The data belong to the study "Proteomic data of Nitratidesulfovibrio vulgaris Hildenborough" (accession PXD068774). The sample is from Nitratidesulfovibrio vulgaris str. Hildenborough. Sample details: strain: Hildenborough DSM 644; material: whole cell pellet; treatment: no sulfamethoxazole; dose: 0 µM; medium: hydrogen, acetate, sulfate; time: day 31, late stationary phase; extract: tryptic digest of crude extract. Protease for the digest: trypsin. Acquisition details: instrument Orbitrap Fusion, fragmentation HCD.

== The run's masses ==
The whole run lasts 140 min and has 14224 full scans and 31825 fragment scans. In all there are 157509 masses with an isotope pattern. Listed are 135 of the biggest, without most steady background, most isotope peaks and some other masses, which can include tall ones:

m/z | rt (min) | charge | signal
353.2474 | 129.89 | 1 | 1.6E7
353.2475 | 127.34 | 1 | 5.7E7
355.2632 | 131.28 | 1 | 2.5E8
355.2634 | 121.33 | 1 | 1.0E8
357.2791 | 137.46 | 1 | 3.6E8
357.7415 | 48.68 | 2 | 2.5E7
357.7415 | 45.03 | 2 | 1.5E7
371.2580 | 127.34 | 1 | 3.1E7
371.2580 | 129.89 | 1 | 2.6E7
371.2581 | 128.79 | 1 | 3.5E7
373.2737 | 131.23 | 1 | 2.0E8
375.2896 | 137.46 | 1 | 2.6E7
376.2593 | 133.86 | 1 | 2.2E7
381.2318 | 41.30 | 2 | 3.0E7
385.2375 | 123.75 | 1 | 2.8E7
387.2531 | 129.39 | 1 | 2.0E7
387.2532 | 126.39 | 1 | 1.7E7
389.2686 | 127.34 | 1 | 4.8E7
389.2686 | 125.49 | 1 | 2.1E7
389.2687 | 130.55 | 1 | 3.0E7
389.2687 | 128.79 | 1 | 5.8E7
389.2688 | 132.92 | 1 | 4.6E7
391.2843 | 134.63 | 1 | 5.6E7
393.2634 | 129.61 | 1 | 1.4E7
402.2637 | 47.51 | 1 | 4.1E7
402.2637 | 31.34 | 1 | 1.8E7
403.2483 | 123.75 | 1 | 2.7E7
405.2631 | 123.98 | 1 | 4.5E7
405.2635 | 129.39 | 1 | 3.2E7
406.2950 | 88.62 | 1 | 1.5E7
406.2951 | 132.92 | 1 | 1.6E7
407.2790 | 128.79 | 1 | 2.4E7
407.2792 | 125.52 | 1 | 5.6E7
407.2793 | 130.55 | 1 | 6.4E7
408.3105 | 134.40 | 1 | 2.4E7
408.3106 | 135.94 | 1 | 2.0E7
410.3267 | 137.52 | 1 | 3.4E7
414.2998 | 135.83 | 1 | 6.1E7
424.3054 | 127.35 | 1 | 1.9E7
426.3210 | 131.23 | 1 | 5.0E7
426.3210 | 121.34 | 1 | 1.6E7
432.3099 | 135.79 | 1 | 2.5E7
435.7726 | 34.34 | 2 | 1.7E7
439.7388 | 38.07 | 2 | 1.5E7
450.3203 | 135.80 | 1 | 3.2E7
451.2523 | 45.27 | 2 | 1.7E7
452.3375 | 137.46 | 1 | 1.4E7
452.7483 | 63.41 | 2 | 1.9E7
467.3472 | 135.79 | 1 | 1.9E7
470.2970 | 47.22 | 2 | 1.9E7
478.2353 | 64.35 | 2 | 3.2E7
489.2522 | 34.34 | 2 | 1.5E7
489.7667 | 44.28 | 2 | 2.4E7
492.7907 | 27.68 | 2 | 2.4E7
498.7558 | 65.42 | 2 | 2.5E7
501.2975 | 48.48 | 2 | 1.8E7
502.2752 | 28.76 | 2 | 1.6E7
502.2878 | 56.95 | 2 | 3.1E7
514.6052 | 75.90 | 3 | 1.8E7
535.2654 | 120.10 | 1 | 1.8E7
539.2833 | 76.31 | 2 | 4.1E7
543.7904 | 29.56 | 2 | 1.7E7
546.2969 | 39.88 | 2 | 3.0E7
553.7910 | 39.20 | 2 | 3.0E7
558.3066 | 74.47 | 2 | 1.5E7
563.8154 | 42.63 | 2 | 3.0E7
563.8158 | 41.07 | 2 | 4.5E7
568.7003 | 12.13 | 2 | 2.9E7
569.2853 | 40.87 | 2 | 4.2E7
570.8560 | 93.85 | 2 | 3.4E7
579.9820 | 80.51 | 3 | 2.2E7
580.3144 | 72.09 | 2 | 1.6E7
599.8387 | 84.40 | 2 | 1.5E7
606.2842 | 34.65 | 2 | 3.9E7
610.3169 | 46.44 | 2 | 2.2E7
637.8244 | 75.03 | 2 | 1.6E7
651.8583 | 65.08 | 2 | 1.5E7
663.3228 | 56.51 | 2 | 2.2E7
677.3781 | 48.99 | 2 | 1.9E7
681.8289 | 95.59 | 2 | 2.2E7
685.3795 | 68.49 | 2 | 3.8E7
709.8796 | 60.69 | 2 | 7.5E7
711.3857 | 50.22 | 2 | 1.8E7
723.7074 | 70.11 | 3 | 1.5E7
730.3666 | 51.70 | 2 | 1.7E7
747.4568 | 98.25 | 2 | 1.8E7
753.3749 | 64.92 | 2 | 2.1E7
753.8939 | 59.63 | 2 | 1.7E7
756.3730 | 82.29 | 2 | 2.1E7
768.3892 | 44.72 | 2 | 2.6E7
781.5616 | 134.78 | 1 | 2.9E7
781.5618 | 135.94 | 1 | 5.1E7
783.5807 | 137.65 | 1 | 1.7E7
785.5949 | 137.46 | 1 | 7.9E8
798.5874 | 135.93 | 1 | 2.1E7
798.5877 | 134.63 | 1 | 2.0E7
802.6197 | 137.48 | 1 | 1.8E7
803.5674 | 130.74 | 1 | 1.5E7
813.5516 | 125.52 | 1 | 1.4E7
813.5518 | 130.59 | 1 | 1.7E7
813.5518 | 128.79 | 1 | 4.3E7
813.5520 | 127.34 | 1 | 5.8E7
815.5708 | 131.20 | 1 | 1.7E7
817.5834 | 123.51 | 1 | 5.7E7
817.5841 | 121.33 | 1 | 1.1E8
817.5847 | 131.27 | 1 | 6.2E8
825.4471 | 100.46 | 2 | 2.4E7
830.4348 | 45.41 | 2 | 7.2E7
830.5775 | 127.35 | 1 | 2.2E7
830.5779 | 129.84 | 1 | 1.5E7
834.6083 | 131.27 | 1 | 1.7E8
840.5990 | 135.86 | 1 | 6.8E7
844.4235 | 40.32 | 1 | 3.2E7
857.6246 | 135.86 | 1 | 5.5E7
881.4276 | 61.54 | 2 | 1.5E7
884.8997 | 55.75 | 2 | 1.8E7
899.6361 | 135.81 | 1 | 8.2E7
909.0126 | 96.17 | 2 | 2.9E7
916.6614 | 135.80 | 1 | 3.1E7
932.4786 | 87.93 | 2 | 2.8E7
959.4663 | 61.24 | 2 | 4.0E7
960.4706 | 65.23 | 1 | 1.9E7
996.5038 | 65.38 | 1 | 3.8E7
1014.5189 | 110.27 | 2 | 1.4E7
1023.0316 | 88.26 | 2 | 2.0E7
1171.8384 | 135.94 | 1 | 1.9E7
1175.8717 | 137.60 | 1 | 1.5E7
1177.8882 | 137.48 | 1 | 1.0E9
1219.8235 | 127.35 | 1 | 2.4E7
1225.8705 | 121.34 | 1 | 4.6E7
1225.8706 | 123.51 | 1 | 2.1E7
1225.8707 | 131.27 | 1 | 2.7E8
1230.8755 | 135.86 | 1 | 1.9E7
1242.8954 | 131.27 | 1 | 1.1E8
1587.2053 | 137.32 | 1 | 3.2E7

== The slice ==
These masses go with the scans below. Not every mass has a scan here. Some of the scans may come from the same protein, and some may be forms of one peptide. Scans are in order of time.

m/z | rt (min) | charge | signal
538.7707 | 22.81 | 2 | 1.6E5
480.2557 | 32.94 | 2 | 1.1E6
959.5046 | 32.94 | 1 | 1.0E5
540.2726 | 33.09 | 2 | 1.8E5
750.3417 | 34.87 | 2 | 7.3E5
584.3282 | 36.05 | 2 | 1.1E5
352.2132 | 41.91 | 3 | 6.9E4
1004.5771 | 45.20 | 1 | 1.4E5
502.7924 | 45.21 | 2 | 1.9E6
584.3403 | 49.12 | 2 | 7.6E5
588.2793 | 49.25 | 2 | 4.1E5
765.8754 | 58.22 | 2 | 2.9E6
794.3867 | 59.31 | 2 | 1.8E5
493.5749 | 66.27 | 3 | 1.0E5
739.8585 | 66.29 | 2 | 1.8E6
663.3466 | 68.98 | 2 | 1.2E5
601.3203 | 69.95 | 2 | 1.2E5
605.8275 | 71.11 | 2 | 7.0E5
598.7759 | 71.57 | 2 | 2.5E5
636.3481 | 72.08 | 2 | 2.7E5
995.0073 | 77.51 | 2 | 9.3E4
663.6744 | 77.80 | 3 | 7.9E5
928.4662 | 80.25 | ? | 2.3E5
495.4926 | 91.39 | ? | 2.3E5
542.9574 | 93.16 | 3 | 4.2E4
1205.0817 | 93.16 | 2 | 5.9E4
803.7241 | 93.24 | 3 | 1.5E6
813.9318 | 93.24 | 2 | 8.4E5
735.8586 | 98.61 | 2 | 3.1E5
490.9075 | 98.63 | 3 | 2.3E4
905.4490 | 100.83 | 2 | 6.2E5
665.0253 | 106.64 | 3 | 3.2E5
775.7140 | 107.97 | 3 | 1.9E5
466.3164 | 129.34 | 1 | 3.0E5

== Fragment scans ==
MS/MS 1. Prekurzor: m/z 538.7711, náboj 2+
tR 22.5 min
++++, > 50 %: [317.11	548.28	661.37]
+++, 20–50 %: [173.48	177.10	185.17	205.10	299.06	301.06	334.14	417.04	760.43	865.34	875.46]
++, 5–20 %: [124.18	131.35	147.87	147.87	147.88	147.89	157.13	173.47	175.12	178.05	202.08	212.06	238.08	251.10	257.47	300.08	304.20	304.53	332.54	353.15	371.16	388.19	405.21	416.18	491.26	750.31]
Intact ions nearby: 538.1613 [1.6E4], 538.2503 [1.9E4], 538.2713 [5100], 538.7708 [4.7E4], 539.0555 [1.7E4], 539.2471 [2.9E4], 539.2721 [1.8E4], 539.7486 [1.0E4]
Proposed peptides:
* SNDVLGTTNR	0.99
Source protein: Glutamate synthase domain-containing protein (DVU_0671, Q72EA7)
Labelled peaks:
175.12 y1
491.26 y4
548.28 y5
661.37 y6
760.43 y7
875.46 y8
202.08 b2
317.11 b3
416.18 b4
300.08 b3-NH3
388.19 a4

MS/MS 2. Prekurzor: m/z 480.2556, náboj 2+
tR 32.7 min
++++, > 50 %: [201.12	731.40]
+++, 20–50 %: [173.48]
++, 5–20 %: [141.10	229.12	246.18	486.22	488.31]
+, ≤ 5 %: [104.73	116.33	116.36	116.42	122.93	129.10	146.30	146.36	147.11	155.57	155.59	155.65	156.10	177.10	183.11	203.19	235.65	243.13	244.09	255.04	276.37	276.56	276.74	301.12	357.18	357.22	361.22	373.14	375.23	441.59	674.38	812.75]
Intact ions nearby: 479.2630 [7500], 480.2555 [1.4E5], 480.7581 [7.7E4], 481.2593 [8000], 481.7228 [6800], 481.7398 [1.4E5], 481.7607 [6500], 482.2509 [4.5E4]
Proposed peptides:
* DIGGEIEVK	0.99
Source protein: Glutamate synthase domain-containing protein (DVU_0671, Q72EA7)
Labelled peaks:
147.11 y1
246.18 y2
375.23 y3
488.31 y4
674.38 y6
731.40 y7
229.12 b2
129.10 y1-H2O
357.22 y3-H2O
201.12 a2
243.13 internal EI
244.09 internal GGE
357.18 internal IGGE

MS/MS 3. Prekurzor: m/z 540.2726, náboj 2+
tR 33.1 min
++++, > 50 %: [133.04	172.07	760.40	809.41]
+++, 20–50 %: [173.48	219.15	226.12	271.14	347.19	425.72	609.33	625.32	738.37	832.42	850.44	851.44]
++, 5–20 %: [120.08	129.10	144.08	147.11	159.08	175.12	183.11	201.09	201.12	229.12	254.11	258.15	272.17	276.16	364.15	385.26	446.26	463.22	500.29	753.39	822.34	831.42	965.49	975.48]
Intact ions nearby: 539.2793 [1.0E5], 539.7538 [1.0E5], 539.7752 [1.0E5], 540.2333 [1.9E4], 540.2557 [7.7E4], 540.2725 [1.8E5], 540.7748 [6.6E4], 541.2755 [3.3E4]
Proposed peptides:
* NGVAEYVAEK	0.99
Source protein: Glutamate synthase domain-containing protein (DVU_0671, Q72EA7)
Labelled peaks:
147.11 y1
276.16 y2
347.19 y3
446.26 y4
609.33 y5
738.37 y6
809.41 y7
965.49 y9
172.07 b2
271.14 b3
129.10 y1-H2O
258.15 y2-H2O
254.11 b3-NH3
144.08 a2
364.15 internal AEY
463.22 internal VAEY

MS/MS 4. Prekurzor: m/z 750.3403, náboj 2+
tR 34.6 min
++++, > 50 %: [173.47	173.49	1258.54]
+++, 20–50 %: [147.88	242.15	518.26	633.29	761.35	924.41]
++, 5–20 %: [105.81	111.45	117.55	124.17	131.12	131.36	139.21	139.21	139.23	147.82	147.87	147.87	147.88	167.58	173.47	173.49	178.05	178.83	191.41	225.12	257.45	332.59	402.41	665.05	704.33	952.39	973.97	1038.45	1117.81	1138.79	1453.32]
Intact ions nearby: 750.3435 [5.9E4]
Proposed peptides:
* IQGYNYGAN(+0.98)GGDAAK	0.99
Source protein: Glutamate synthase domain-containing protein (DVU_0671, Q72EA7)
Labelled peaks:
518.26 y6
633.29 y7
704.33 y8
761.35 y9
924.41 y10
1038.45 y11
1258.54 y13
242.15 b2
225.12 b2-NH3

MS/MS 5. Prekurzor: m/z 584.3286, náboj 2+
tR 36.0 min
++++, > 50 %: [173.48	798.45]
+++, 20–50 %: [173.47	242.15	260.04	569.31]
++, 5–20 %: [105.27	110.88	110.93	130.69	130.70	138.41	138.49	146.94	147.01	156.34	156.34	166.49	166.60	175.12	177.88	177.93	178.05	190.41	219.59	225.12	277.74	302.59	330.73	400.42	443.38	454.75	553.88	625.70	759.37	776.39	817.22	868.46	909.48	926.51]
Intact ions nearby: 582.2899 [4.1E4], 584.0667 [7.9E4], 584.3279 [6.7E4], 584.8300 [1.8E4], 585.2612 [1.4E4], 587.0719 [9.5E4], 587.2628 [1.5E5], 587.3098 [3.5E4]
Proposed peptides:
* LQQPAGLDAVR	0.75
Source protein: CRISPR-associated endonuclease Cas1 (cas1, Q72WF5), if the peptide is right
Labelled peaks:
175.12 y1
798.45 y8
926.51 y9
242.15 b2
909.48 y9-NH3
454.75 y9-H2O²⁺
225.12 b2-NH3

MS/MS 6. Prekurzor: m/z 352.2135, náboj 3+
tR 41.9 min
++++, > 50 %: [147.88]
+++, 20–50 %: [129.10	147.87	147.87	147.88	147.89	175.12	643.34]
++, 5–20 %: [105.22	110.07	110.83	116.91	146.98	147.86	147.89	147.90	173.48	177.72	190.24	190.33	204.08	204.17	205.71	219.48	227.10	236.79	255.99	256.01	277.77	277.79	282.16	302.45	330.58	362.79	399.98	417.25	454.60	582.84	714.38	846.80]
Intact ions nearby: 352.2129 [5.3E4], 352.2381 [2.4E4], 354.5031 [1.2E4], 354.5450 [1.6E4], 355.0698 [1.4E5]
Proposed peptides:
* IVKAPELER	0.90
Source protein: Glutamate synthase domain-containing protein (DVU_0671, Q72EA7)
Labelled peaks:
175.12 y1
417.25 y3
643.34 y5
714.38 y6

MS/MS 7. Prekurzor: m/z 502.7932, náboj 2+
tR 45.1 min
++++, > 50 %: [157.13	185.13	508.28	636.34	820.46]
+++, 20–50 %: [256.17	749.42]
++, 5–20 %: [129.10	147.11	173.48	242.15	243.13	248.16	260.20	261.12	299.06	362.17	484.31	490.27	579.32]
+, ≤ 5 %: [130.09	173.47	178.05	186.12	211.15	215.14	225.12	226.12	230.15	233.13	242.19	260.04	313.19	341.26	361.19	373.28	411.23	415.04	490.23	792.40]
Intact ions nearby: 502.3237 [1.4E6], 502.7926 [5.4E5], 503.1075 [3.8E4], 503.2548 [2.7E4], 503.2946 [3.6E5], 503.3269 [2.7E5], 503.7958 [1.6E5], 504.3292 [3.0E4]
Proposed peptides:
* ALALGAPYTK	0.99
Source protein: Glutamate synthase domain-containing protein (DVU_0671, Q72EA7)
Labelled peaks:
147.11 y1
248.16 y2
411.23 y3
508.28 y4
579.32 y5
636.34 y6
749.42 y7
820.46 y8
185.13 b2
256.17 b3
129.10 y1-H2O
130.09 y1-NH3
230.15 y2-H2O
490.27 y4-H2O
157.13 a2
226.12 internal GAP
233.13 internal PY-CO
242.15 internal ALG
261.12 internal PY
313.19 internal ALGA
362.17 internal PYT

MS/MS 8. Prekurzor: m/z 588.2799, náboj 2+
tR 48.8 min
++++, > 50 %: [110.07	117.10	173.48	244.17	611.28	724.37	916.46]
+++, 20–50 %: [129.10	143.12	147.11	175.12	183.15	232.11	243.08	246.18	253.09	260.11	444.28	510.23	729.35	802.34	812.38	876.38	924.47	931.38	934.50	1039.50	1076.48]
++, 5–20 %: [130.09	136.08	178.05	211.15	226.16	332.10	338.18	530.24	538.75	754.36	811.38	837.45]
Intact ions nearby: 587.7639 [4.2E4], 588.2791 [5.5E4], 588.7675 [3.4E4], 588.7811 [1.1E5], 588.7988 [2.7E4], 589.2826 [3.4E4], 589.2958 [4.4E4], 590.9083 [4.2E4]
Proposed peptides:
* VC(+57.02)GNWDSLPK	0.99
Source protein: Glutamate synthase domain-containing protein (DVU_0671, Q72EA7)
Labelled peaks:
147.11 y1
244.17 y2
444.28 y4
916.46 y8
1076.48 y9
538.75 y9²⁺
260.11 b2
129.10 y1-H2O
130.09 y1-NH3
226.16 y2-H2O
530.24 y9-NH3²⁺
232.11 a2
332.10 internal C(+57.02)GN
Probably mixed in: HDGLTYDEVK [z=2] - y2 246.18, b2 253.09, y6 754.36, b7 802.34, y8 924.47, b8 931.38, y9 1039.50

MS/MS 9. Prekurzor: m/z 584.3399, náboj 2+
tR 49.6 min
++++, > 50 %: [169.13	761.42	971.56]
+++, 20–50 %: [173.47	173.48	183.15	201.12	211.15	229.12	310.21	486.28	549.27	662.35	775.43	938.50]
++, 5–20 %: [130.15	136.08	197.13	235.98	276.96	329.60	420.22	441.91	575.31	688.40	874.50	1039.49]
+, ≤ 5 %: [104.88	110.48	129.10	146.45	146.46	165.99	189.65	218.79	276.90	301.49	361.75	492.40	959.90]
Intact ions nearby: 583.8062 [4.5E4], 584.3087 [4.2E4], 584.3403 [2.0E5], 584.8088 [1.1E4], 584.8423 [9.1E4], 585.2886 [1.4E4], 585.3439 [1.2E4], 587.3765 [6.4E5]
Proposed peptides:
* PVPIVIESTGR	0.99
Source protein: ATP-dependent Clp protease proteolytic subunit (clpP, Q72CE8)
Labelled peaks:
420.22 y4
549.27 y5
662.35 y6
761.42 y7
874.50 y8
971.56 y9
486.28 y9²⁺
197.13 b2
169.13 a2
183.15 internal PI-CO
211.15 internal PI
310.21 internal VPI
Probably mixed in: VEYSLTELGR [z=2] - b2 229.12, y5 575.31, y6 688.40, y7 775.43, y8 938.50

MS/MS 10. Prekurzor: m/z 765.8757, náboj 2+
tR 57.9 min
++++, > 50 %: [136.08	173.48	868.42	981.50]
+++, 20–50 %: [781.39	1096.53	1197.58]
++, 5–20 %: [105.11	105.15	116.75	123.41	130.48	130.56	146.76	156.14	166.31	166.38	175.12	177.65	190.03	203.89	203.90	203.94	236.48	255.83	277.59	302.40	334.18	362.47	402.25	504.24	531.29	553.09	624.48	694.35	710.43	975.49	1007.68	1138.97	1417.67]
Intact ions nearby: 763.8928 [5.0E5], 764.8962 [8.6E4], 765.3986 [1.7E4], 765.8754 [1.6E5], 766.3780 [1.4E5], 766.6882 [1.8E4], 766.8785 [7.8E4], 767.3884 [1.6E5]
Proposed peptides:
* LGYTDLSSYEQVR	0.99
Source protein: Glutamate synthase domain-containing protein (DVU_0671, Q72EA7)
Labelled peaks:
175.12 y1
402.25 y3
531.29 y4
694.35 y5
781.39 y6
868.42 y7
981.50 y8
1096.53 y9
1197.58 y10
1417.67 y12
334.18 b3
136.08 immonium Y

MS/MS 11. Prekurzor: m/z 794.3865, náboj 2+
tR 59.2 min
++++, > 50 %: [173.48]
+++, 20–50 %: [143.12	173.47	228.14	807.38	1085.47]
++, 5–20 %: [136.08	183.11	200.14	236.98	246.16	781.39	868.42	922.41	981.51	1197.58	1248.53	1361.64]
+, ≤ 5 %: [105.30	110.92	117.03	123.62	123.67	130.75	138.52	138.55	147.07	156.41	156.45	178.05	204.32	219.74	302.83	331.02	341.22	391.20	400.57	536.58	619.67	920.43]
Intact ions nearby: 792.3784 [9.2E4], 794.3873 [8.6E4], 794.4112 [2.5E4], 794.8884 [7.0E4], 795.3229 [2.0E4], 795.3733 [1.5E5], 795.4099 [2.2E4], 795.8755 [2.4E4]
Proposed peptides:
* (+57.02)-LGYTDLSSYEQVR	0.40
Source protein: Glutamate synthase domain-containing protein (DVU_0671, Q72EA7), if the peptide is right
Labelled peaks:
781.39 y6
868.42 y7
981.51 y8
1197.58 y10
228.14 b2
391.20 b3
143.12 a1
200.14 a2
136.08 immonium Y

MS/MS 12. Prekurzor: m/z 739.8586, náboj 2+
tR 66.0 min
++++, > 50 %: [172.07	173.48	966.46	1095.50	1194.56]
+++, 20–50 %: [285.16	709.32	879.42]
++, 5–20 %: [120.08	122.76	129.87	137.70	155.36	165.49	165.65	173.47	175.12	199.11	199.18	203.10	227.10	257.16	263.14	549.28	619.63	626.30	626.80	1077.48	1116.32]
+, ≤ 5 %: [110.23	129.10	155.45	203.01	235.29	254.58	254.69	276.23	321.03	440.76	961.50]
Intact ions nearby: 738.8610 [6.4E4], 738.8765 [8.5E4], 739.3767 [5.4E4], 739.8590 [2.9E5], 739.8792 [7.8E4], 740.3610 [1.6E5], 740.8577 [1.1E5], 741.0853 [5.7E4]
Proposed peptides:
* GNIVESGLC(+57.02)TLC(+57.02)R	0.99
Source protein: Glutamate synthase domain-containing protein (DVU_0671, Q72EA7)
Labelled peaks:
175.12 y1
549.28 y4
709.32 y5
879.42 y7
966.46 y8
1095.50 y9
1194.56 y10
172.07 b2
285.16 b3
1077.48 y9-H2O
257.16 a3

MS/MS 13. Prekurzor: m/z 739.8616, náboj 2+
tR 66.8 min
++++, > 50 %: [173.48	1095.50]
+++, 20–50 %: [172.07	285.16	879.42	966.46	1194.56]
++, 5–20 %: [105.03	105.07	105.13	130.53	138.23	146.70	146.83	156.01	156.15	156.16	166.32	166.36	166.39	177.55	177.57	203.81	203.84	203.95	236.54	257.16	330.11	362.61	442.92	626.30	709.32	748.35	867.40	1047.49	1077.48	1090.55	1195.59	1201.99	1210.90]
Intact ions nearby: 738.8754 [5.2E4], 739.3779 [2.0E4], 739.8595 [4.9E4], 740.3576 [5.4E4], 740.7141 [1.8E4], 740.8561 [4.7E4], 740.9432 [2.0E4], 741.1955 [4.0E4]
Same precursor as scan 12. Recurring here: scan 12's b2, b3, y5, y7, y8, y9 and y10.
Proposed peptides:
* GNIVESGLC(+57.02)TLC(+57.02)R	0.99
Source protein: Glutamate synthase domain-containing protein (DVU_0671, Q72EA7)
Labelled peaks:
709.32 y5
879.42 y7
966.46 y8
1095.50 y9
1194.56 y10
172.07 b2
285.16 b3
1077.48 y9-H2O
257.16 a3

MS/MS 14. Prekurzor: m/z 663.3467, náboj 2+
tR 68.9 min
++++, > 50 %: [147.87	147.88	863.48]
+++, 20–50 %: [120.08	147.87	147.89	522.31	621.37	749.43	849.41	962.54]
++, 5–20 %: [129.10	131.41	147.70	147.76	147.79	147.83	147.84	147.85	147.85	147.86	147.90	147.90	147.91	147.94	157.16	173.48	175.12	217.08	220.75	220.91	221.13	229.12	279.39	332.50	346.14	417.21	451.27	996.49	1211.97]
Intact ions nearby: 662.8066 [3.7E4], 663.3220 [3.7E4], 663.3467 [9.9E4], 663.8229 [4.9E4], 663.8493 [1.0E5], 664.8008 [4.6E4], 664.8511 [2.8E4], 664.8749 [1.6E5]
Proposed peptides:
* ESFVNQVAYLR	0.99
Source protein: Glutamate synthase domain-containing protein (DVU_0671, Q72EA7)
Labelled peaks:
175.12 y1
451.27 y3
522.31 y4
621.37 y5
749.43 y6
863.48 y7
962.54 y8
217.08 b2
346.14 b3-H2O
120.08 immonium F

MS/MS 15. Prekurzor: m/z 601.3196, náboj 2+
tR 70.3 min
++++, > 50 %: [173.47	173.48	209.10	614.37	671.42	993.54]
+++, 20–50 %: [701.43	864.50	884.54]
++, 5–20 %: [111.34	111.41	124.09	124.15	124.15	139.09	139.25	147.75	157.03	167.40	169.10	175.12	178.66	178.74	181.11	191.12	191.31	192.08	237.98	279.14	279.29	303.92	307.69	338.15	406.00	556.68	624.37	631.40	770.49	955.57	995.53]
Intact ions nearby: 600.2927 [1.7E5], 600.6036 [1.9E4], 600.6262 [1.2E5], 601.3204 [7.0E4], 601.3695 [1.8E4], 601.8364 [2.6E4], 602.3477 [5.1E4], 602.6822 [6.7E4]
Proposed peptides:
* AHEYASILAAR	0.90
Source protein: Glutamate synthase domain-containing protein (DVU_0671, Q72EA7)
Labelled peaks:
175.12 y1
701.43 y7
864.50 y8
993.54 y9
209.10 b2
338.15 b3
181.11 a2

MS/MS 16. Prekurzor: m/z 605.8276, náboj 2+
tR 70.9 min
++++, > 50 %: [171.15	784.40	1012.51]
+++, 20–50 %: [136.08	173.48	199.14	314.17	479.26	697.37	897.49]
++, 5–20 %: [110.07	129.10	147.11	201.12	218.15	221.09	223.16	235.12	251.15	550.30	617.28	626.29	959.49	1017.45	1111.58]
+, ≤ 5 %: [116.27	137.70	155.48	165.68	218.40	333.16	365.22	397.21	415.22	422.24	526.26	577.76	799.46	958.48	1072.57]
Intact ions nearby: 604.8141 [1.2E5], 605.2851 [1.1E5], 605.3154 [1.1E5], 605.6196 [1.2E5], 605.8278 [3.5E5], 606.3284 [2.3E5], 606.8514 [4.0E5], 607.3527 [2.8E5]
Proposed peptides:
* VVDLSFAGGFAK	0.99
Source protein: Glutamate synthase domain-containing protein (DVU_0671, Q72EA7)
Labelled peaks:
147.11 y1
218.15 y2
365.22 y3
422.24 y4
479.26 y5
550.30 y6
697.37 y7
784.40 y8
897.49 y9
1012.51 y10
1111.58 y11
199.14 b2
314.17 b3
129.10 y1-H2O
201.12 y2-NH3
171.15 a2
333.16 internal FAGG
415.22 internal VDLS

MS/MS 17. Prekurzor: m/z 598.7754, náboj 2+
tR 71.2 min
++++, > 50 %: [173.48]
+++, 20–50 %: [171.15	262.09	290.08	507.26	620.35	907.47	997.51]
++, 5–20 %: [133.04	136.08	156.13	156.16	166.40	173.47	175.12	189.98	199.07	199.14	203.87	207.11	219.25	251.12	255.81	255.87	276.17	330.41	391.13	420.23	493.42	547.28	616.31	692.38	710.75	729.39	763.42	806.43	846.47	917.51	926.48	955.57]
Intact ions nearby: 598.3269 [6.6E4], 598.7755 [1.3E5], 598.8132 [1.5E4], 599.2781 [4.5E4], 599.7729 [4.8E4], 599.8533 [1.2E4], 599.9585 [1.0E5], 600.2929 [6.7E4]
Proposed peptides:
* C(+57.02)ETWLSC(+57.02)LK	0.99
Source protein: Glutamate synthase domain-containing protein (DVU_0671, Q72EA7)
Labelled peaks:
420.23 y3
507.26 y4
620.35 y5
806.43 y6
907.47 y7
290.08 b2
391.13 b3
133.04 a1
262.09 a2
Probably mixed in: VVAYAAAFLDR [z=2] - y1 175.12, b2 199.14, y6 692.38, y7 763.42, y8 926.48, y9 997.51

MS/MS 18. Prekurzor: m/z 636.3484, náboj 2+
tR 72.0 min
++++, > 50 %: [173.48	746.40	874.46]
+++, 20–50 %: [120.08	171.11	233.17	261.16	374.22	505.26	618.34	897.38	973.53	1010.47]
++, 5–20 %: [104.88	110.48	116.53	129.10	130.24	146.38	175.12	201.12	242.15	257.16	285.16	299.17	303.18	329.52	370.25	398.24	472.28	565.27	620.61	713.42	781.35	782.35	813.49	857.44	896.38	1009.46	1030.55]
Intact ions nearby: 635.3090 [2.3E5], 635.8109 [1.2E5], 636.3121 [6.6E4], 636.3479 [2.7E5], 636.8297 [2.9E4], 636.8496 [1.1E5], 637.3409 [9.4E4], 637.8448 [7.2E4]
Proposed peptides:
* LGAGVQQLMAGAR	0.99
Source protein: Glutamate synthase domain-containing protein (DVU_0671, Q72EA7)
Labelled peaks:
175.12 y1
303.18 y3
374.22 y4
505.26 y5
618.34 y6
746.40 y7
874.46 y8
973.53 y9
1030.55 y10
171.11 b2
242.15 b3
299.17 b4
398.24 b5
857.44 y8-NH3
370.25 a5
285.16 internal GVQ
Probably mixed in: LFLDTDFEGGR [z=2] - b2 261.16, y5 565.27, y7 781.35, y8 896.38, y9 1009.46

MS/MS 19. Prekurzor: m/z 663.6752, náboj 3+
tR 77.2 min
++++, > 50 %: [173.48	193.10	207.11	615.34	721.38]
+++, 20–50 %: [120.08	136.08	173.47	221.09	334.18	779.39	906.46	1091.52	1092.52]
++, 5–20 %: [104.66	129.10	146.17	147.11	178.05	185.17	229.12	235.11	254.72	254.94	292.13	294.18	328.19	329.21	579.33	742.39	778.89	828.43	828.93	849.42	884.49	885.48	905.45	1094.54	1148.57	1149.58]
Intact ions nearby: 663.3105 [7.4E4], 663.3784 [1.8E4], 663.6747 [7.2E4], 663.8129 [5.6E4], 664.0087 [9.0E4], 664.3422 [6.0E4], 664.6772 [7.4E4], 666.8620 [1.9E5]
Proposed peptides:
* GYLVDPDPSRPEVQAAFK	0.90
Source protein: Glutamate synthase domain-containing protein (DVU_0671, Q72EA7)
Labelled peaks:
147.11 y1
294.18 y2
615.34 y11²⁺
721.38 y13²⁺
778.89 y14²⁺
828.43 y15²⁺
221.09 b2
334.18 b3
129.10 y1-H2O
193.10 a2
229.12 internal EV
328.19 internal LVD
120.08 immonium F
136.08 immonium Y
779.39 y14²⁺ 13C
828.93 y15²⁺ 13C

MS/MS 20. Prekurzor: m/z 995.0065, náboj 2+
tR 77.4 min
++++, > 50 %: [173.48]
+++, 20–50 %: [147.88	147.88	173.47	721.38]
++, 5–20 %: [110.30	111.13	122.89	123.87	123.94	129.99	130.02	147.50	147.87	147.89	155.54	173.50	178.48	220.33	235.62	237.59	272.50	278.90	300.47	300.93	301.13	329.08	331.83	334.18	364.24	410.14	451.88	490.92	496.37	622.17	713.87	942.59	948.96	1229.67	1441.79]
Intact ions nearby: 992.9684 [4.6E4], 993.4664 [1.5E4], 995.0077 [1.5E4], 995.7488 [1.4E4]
Proposed peptides:
* GYLVDPDPSRPEVQAAFK	0.60
Source protein: Glutamate synthase domain-containing protein (DVU_0671, Q72EA7), if the peptide is right
Labelled peaks:
1229.67 y11
721.38 y13²⁺
334.18 b3

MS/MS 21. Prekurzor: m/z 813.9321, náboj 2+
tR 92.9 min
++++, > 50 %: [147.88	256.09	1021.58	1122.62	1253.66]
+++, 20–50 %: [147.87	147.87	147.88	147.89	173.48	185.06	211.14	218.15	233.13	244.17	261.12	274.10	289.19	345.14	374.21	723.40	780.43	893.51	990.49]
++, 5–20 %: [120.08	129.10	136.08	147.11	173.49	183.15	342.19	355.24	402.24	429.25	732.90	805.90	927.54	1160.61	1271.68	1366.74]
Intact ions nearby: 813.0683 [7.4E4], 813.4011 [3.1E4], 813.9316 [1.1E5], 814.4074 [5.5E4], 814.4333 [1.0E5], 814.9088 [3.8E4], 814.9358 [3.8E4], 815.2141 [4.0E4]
Proposed peptides:
* YPLMTGALGSTFVAAK	0.99
Source protein: Glutamate synthase domain-containing protein (DVU_0671, Q72EA7)
Labelled peaks:
147.11 y1
218.15 y2
289.19 y3
723.40 y7
780.43 y8
893.51 y9
1021.58 y11
1122.62 y12
1253.66 y13
1366.74 y14
261.12 b2
374.21 b3
129.10 y1-H2O
233.13 a2
183.15 internal PL-CO
211.14 internal PL
342.19 internal PLM
120.08 immonium F
136.08 immonium Y

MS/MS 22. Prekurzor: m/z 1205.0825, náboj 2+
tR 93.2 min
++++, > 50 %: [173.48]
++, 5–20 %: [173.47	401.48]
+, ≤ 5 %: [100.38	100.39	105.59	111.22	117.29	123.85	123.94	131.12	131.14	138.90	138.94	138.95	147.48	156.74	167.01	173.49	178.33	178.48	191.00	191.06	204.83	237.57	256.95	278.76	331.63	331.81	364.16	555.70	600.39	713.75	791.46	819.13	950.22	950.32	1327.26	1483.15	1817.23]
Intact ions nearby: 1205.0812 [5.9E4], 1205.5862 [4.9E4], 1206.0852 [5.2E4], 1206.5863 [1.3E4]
Proposed peptides:
* TVSELGSTAEEIFAGYHDVQQK	0.60
Source protein: Glutamate synthase domain-containing protein (DVU_0671, Q72EA7), if the peptide is right
Labelled peaks: none made

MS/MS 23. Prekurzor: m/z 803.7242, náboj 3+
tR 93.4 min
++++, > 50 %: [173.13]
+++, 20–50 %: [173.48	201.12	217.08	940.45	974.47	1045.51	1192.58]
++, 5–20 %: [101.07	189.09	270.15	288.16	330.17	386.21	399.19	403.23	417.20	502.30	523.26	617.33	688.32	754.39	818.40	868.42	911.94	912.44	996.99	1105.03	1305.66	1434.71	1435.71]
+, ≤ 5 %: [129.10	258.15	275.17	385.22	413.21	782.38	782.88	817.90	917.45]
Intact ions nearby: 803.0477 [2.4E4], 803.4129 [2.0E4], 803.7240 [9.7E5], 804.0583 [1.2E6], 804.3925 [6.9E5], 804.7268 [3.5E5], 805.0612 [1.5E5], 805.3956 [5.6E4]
Proposed peptides:
* TVSELGSTAEEIFAGYHDVQQK	0.99
Source protein: Glutamate synthase domain-containing protein (DVU_0671, Q72EA7)
Labelled peaks:
275.17 y2
403.23 y3
502.30 y4
617.33 y5
754.39 y6
917.45 y7
974.47 y8
1045.51 y9
523.26 y9²⁺
1192.58 y10
1305.66 y11
1434.71 y12
782.38 y13²⁺
817.90 y14²⁺
868.42 y15²⁺
911.94 y16²⁺
940.45 y17²⁺
996.99 y18²⁺
1105.03 y20²⁺
201.12 b2
288.16 b3
417.20 b4
1435.71 b14
129.10 y1-H2O
258.15 y2-NH3
385.22 y3-H2O
386.21 y3-NH3
270.15 b3-H2O
399.19 b4-H2O
173.13 a2
189.09 internal ST
217.08 internal SE
330.17 internal SEL
101.07 immonium Q
782.88 y13²⁺ 13C
818.40 y14²⁺ 13C
912.44 y16²⁺ 13C

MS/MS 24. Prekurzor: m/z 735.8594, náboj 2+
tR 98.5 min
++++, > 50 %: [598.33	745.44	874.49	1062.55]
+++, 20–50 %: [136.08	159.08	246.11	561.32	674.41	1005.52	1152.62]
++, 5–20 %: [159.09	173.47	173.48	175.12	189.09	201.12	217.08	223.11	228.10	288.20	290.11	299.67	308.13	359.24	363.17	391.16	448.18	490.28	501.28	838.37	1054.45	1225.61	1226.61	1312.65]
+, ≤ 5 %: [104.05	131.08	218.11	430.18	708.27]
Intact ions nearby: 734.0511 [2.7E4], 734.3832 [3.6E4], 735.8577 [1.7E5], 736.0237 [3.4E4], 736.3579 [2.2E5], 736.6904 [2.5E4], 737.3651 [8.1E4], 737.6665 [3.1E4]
Proposed peptides:
* TGSYGMEALAMAIR	0.99
Source protein: Glutamate synthase domain-containing protein (DVU_0671, Q72EA7)
Labelled peaks:
175.12 y1
288.20 y2
359.24 y3
490.28 y4
561.32 y5
674.41 y6
745.44 y7
874.49 y8
1005.52 y9
1062.55 y10
1225.61 y11
1312.65 y12
159.08 b2
246.11 b3
228.10 b3-H2O
391.16 b4-H2O
448.18 b5-H2O
708.27 b7-H2O
131.08 a2
218.11 a3
290.11 internal GSY-H2O
308.13 internal GSY
104.05 immonium M
136.08 immonium Y
1226.61 y11 13C

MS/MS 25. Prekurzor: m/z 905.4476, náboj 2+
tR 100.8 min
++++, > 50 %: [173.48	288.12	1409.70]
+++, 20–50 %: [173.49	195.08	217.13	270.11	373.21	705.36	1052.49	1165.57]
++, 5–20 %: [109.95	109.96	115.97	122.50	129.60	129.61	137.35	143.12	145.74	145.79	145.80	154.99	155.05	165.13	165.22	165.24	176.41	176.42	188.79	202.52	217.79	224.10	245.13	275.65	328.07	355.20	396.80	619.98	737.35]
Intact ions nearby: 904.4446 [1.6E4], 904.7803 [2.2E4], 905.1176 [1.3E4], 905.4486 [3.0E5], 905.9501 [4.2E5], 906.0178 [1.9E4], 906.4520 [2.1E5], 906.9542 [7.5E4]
Proposed peptides:
* ETGIPFITDVQDEFAK	0.90
Source protein: Glutamate synthase domain-containing protein (DVU_0671, Q72EA7)
Labelled peaks:
737.35 y6
1052.49 y9
1165.57 y10
1409.70 y12
705.36 y12²⁺
288.12 b3
270.11 b3-H2O

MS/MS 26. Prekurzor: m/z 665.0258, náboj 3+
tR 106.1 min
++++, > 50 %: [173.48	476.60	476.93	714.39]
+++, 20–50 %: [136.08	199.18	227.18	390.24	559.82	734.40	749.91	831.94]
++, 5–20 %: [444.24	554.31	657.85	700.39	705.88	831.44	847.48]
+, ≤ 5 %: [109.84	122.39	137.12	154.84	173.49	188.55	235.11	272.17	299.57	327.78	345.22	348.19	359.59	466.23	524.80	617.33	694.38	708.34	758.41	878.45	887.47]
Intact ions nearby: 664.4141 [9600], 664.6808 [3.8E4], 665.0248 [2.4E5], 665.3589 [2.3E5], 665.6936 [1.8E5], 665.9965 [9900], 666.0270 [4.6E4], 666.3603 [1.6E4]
Proposed peptides: unassigned

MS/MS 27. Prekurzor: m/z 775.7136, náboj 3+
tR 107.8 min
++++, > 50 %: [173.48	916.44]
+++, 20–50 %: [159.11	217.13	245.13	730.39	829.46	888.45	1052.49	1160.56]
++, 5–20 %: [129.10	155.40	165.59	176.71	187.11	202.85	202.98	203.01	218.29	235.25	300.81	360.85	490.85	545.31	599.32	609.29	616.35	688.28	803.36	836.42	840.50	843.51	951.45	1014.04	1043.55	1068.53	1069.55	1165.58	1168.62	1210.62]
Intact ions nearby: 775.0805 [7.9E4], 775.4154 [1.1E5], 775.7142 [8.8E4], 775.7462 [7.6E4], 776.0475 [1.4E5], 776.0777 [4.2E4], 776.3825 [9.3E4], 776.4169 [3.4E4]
Against scan 25, this peptide measures about 515.24 Da heavier. Shared peaks include that scan's y9 and y10. Moved by the same mass: that scan's b3 to 803.36 (b7 here).
Proposed peptides:
* ETERETGIPFITDVQDEFAK	0.90
Source protein: Glutamate synthase domain-containing protein (DVU_0671, Q72EA7)
Labelled peaks:
609.29 y5
836.42 y7
951.45 y8
1052.49 y9
1165.58 y10
803.36 b7
916.44 b8
1160.56 b10
129.10 y1-H2O
888.45 a8
Probably mixed in: SVLADDRPDVVIDVVNAGALER [z=3] - b2 187.11, y5 545.31, y6 616.35, y7 730.39, y8 829.46, y10 1043.55, b10 1068.53

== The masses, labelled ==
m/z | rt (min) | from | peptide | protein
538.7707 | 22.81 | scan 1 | SNDVLGTTNR | Glutamate synthase domain-containing protein (Q72EA7)
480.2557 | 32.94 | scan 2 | DIGGEIEVK | Glutamate synthase domain-containing protein (Q72EA7)
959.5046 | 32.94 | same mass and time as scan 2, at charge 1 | DIGGEIEVK | Glutamate synthase domain-containing protein (Q72EA7)
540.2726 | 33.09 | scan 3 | NGVAEYVAEK | Glutamate synthase domain-containing protein (Q72EA7)
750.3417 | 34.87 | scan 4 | IQGYNYGAN(+0.98)GGDAAK | Glutamate synthase domain-containing protein (Q72EA7)
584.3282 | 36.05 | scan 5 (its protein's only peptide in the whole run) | LQQPAGLDAVR (uncertain) | cas1, if the peptide is right (rests on one peptide)
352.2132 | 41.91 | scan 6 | IVKAPELER | Glutamate synthase domain-containing protein (Q72EA7)
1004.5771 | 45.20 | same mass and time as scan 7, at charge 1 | ALALGAPYTK | Glutamate synthase domain-containing protein (Q72EA7)
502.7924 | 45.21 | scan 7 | ALALGAPYTK | Glutamate synthase domain-containing protein (Q72EA7)
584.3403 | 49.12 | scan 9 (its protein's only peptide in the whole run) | PVPIVIESTGR | clpP (rests on one peptide)
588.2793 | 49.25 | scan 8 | VC(+57.02)GNWDSLPK | Glutamate synthase domain-containing protein (Q72EA7)
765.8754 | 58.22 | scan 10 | LGYTDLSSYEQVR | Glutamate synthase domain-containing protein (Q72EA7)
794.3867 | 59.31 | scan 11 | (+57.02)-LGYTDLSSYEQVR (only a guess) | Glutamate synthase domain-containing protein (Q72EA7), if the peptide is right
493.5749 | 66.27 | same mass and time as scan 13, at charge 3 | GNIVESGLC(+57.02)TLC(+57.02)R | Glutamate synthase domain-containing protein (Q72EA7)
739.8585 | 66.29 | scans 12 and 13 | GNIVESGLC(+57.02)TLC(+57.02)R | Glutamate synthase domain-containing protein (Q72EA7)
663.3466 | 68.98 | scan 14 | ESFVNQVAYLR | Glutamate synthase domain-containing protein (Q72EA7)
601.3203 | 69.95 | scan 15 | AHEYASILAAR | Glutamate synthase domain-containing protein (Q72EA7)
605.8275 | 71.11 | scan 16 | VVDLSFAGGFAK | Glutamate synthase domain-containing protein (Q72EA7)
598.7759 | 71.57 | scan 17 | C(+57.02)ETWLSC(+57.02)LK | Glutamate synthase domain-containing protein (Q72EA7)
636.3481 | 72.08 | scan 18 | LGAGVQQLMAGAR | Glutamate synthase domain-containing protein (Q72EA7)
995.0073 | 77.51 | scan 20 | GYLVDPDPSRPEVQAAFK (uncertain) | Glutamate synthase domain-containing protein (Q72EA7), if the peptide is right
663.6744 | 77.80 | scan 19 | GYLVDPDPSRPEVQAAFK | Glutamate synthase domain-containing protein (Q72EA7)
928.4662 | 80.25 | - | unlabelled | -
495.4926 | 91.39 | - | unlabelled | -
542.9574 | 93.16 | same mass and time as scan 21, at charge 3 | YPLMTGALGSTFVAAK | Glutamate synthase domain-containing protein (Q72EA7)
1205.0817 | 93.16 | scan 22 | TVSELGSTAEEIFAGYHDVQQK (uncertain) | Glutamate synthase domain-containing protein (Q72EA7), if the peptide is right
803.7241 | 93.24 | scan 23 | TVSELGSTAEEIFAGYHDVQQK | Glutamate synthase domain-containing protein (Q72EA7)
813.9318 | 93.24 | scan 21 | YPLMTGALGSTFVAAK | Glutamate synthase domain-containing protein (Q72EA7)
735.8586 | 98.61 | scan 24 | TGSYGMEALAMAIR | Glutamate synthase domain-containing protein (Q72EA7)
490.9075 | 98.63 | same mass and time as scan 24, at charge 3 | TGSYGMEALAMAIR | Glutamate synthase domain-containing protein (Q72EA7)
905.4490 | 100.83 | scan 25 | ETGIPFITDVQDEFAK | Glutamate synthase domain-containing protein (Q72EA7)
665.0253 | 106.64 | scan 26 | unlabelled | -
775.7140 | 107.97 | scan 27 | ETERETGIPFITDVQDEFAK | Glutamate synthase domain-containing protein (Q72EA7)
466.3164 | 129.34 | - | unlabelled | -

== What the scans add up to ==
- Scans 1, 2, 3, 4, 6, 7, 8, 10, 12, 13, 14, 15, 16, 17, 18, 19, 21, 23, 24, 25 and 27: 20 peptides of Glutamate synthase domain-containing protein (DVU_0671, Q72EA7). These scans cover residues 7-29, 36-44, 76-90, 117-132, 168-176, 202-211, 228-236, 248-265, 278-301, 312-325, 366-376, 380-391, 398-407, 437-468, 491-503 and 521-540 of its 545 residues. Scans 11, 20 and 22 may belong here too.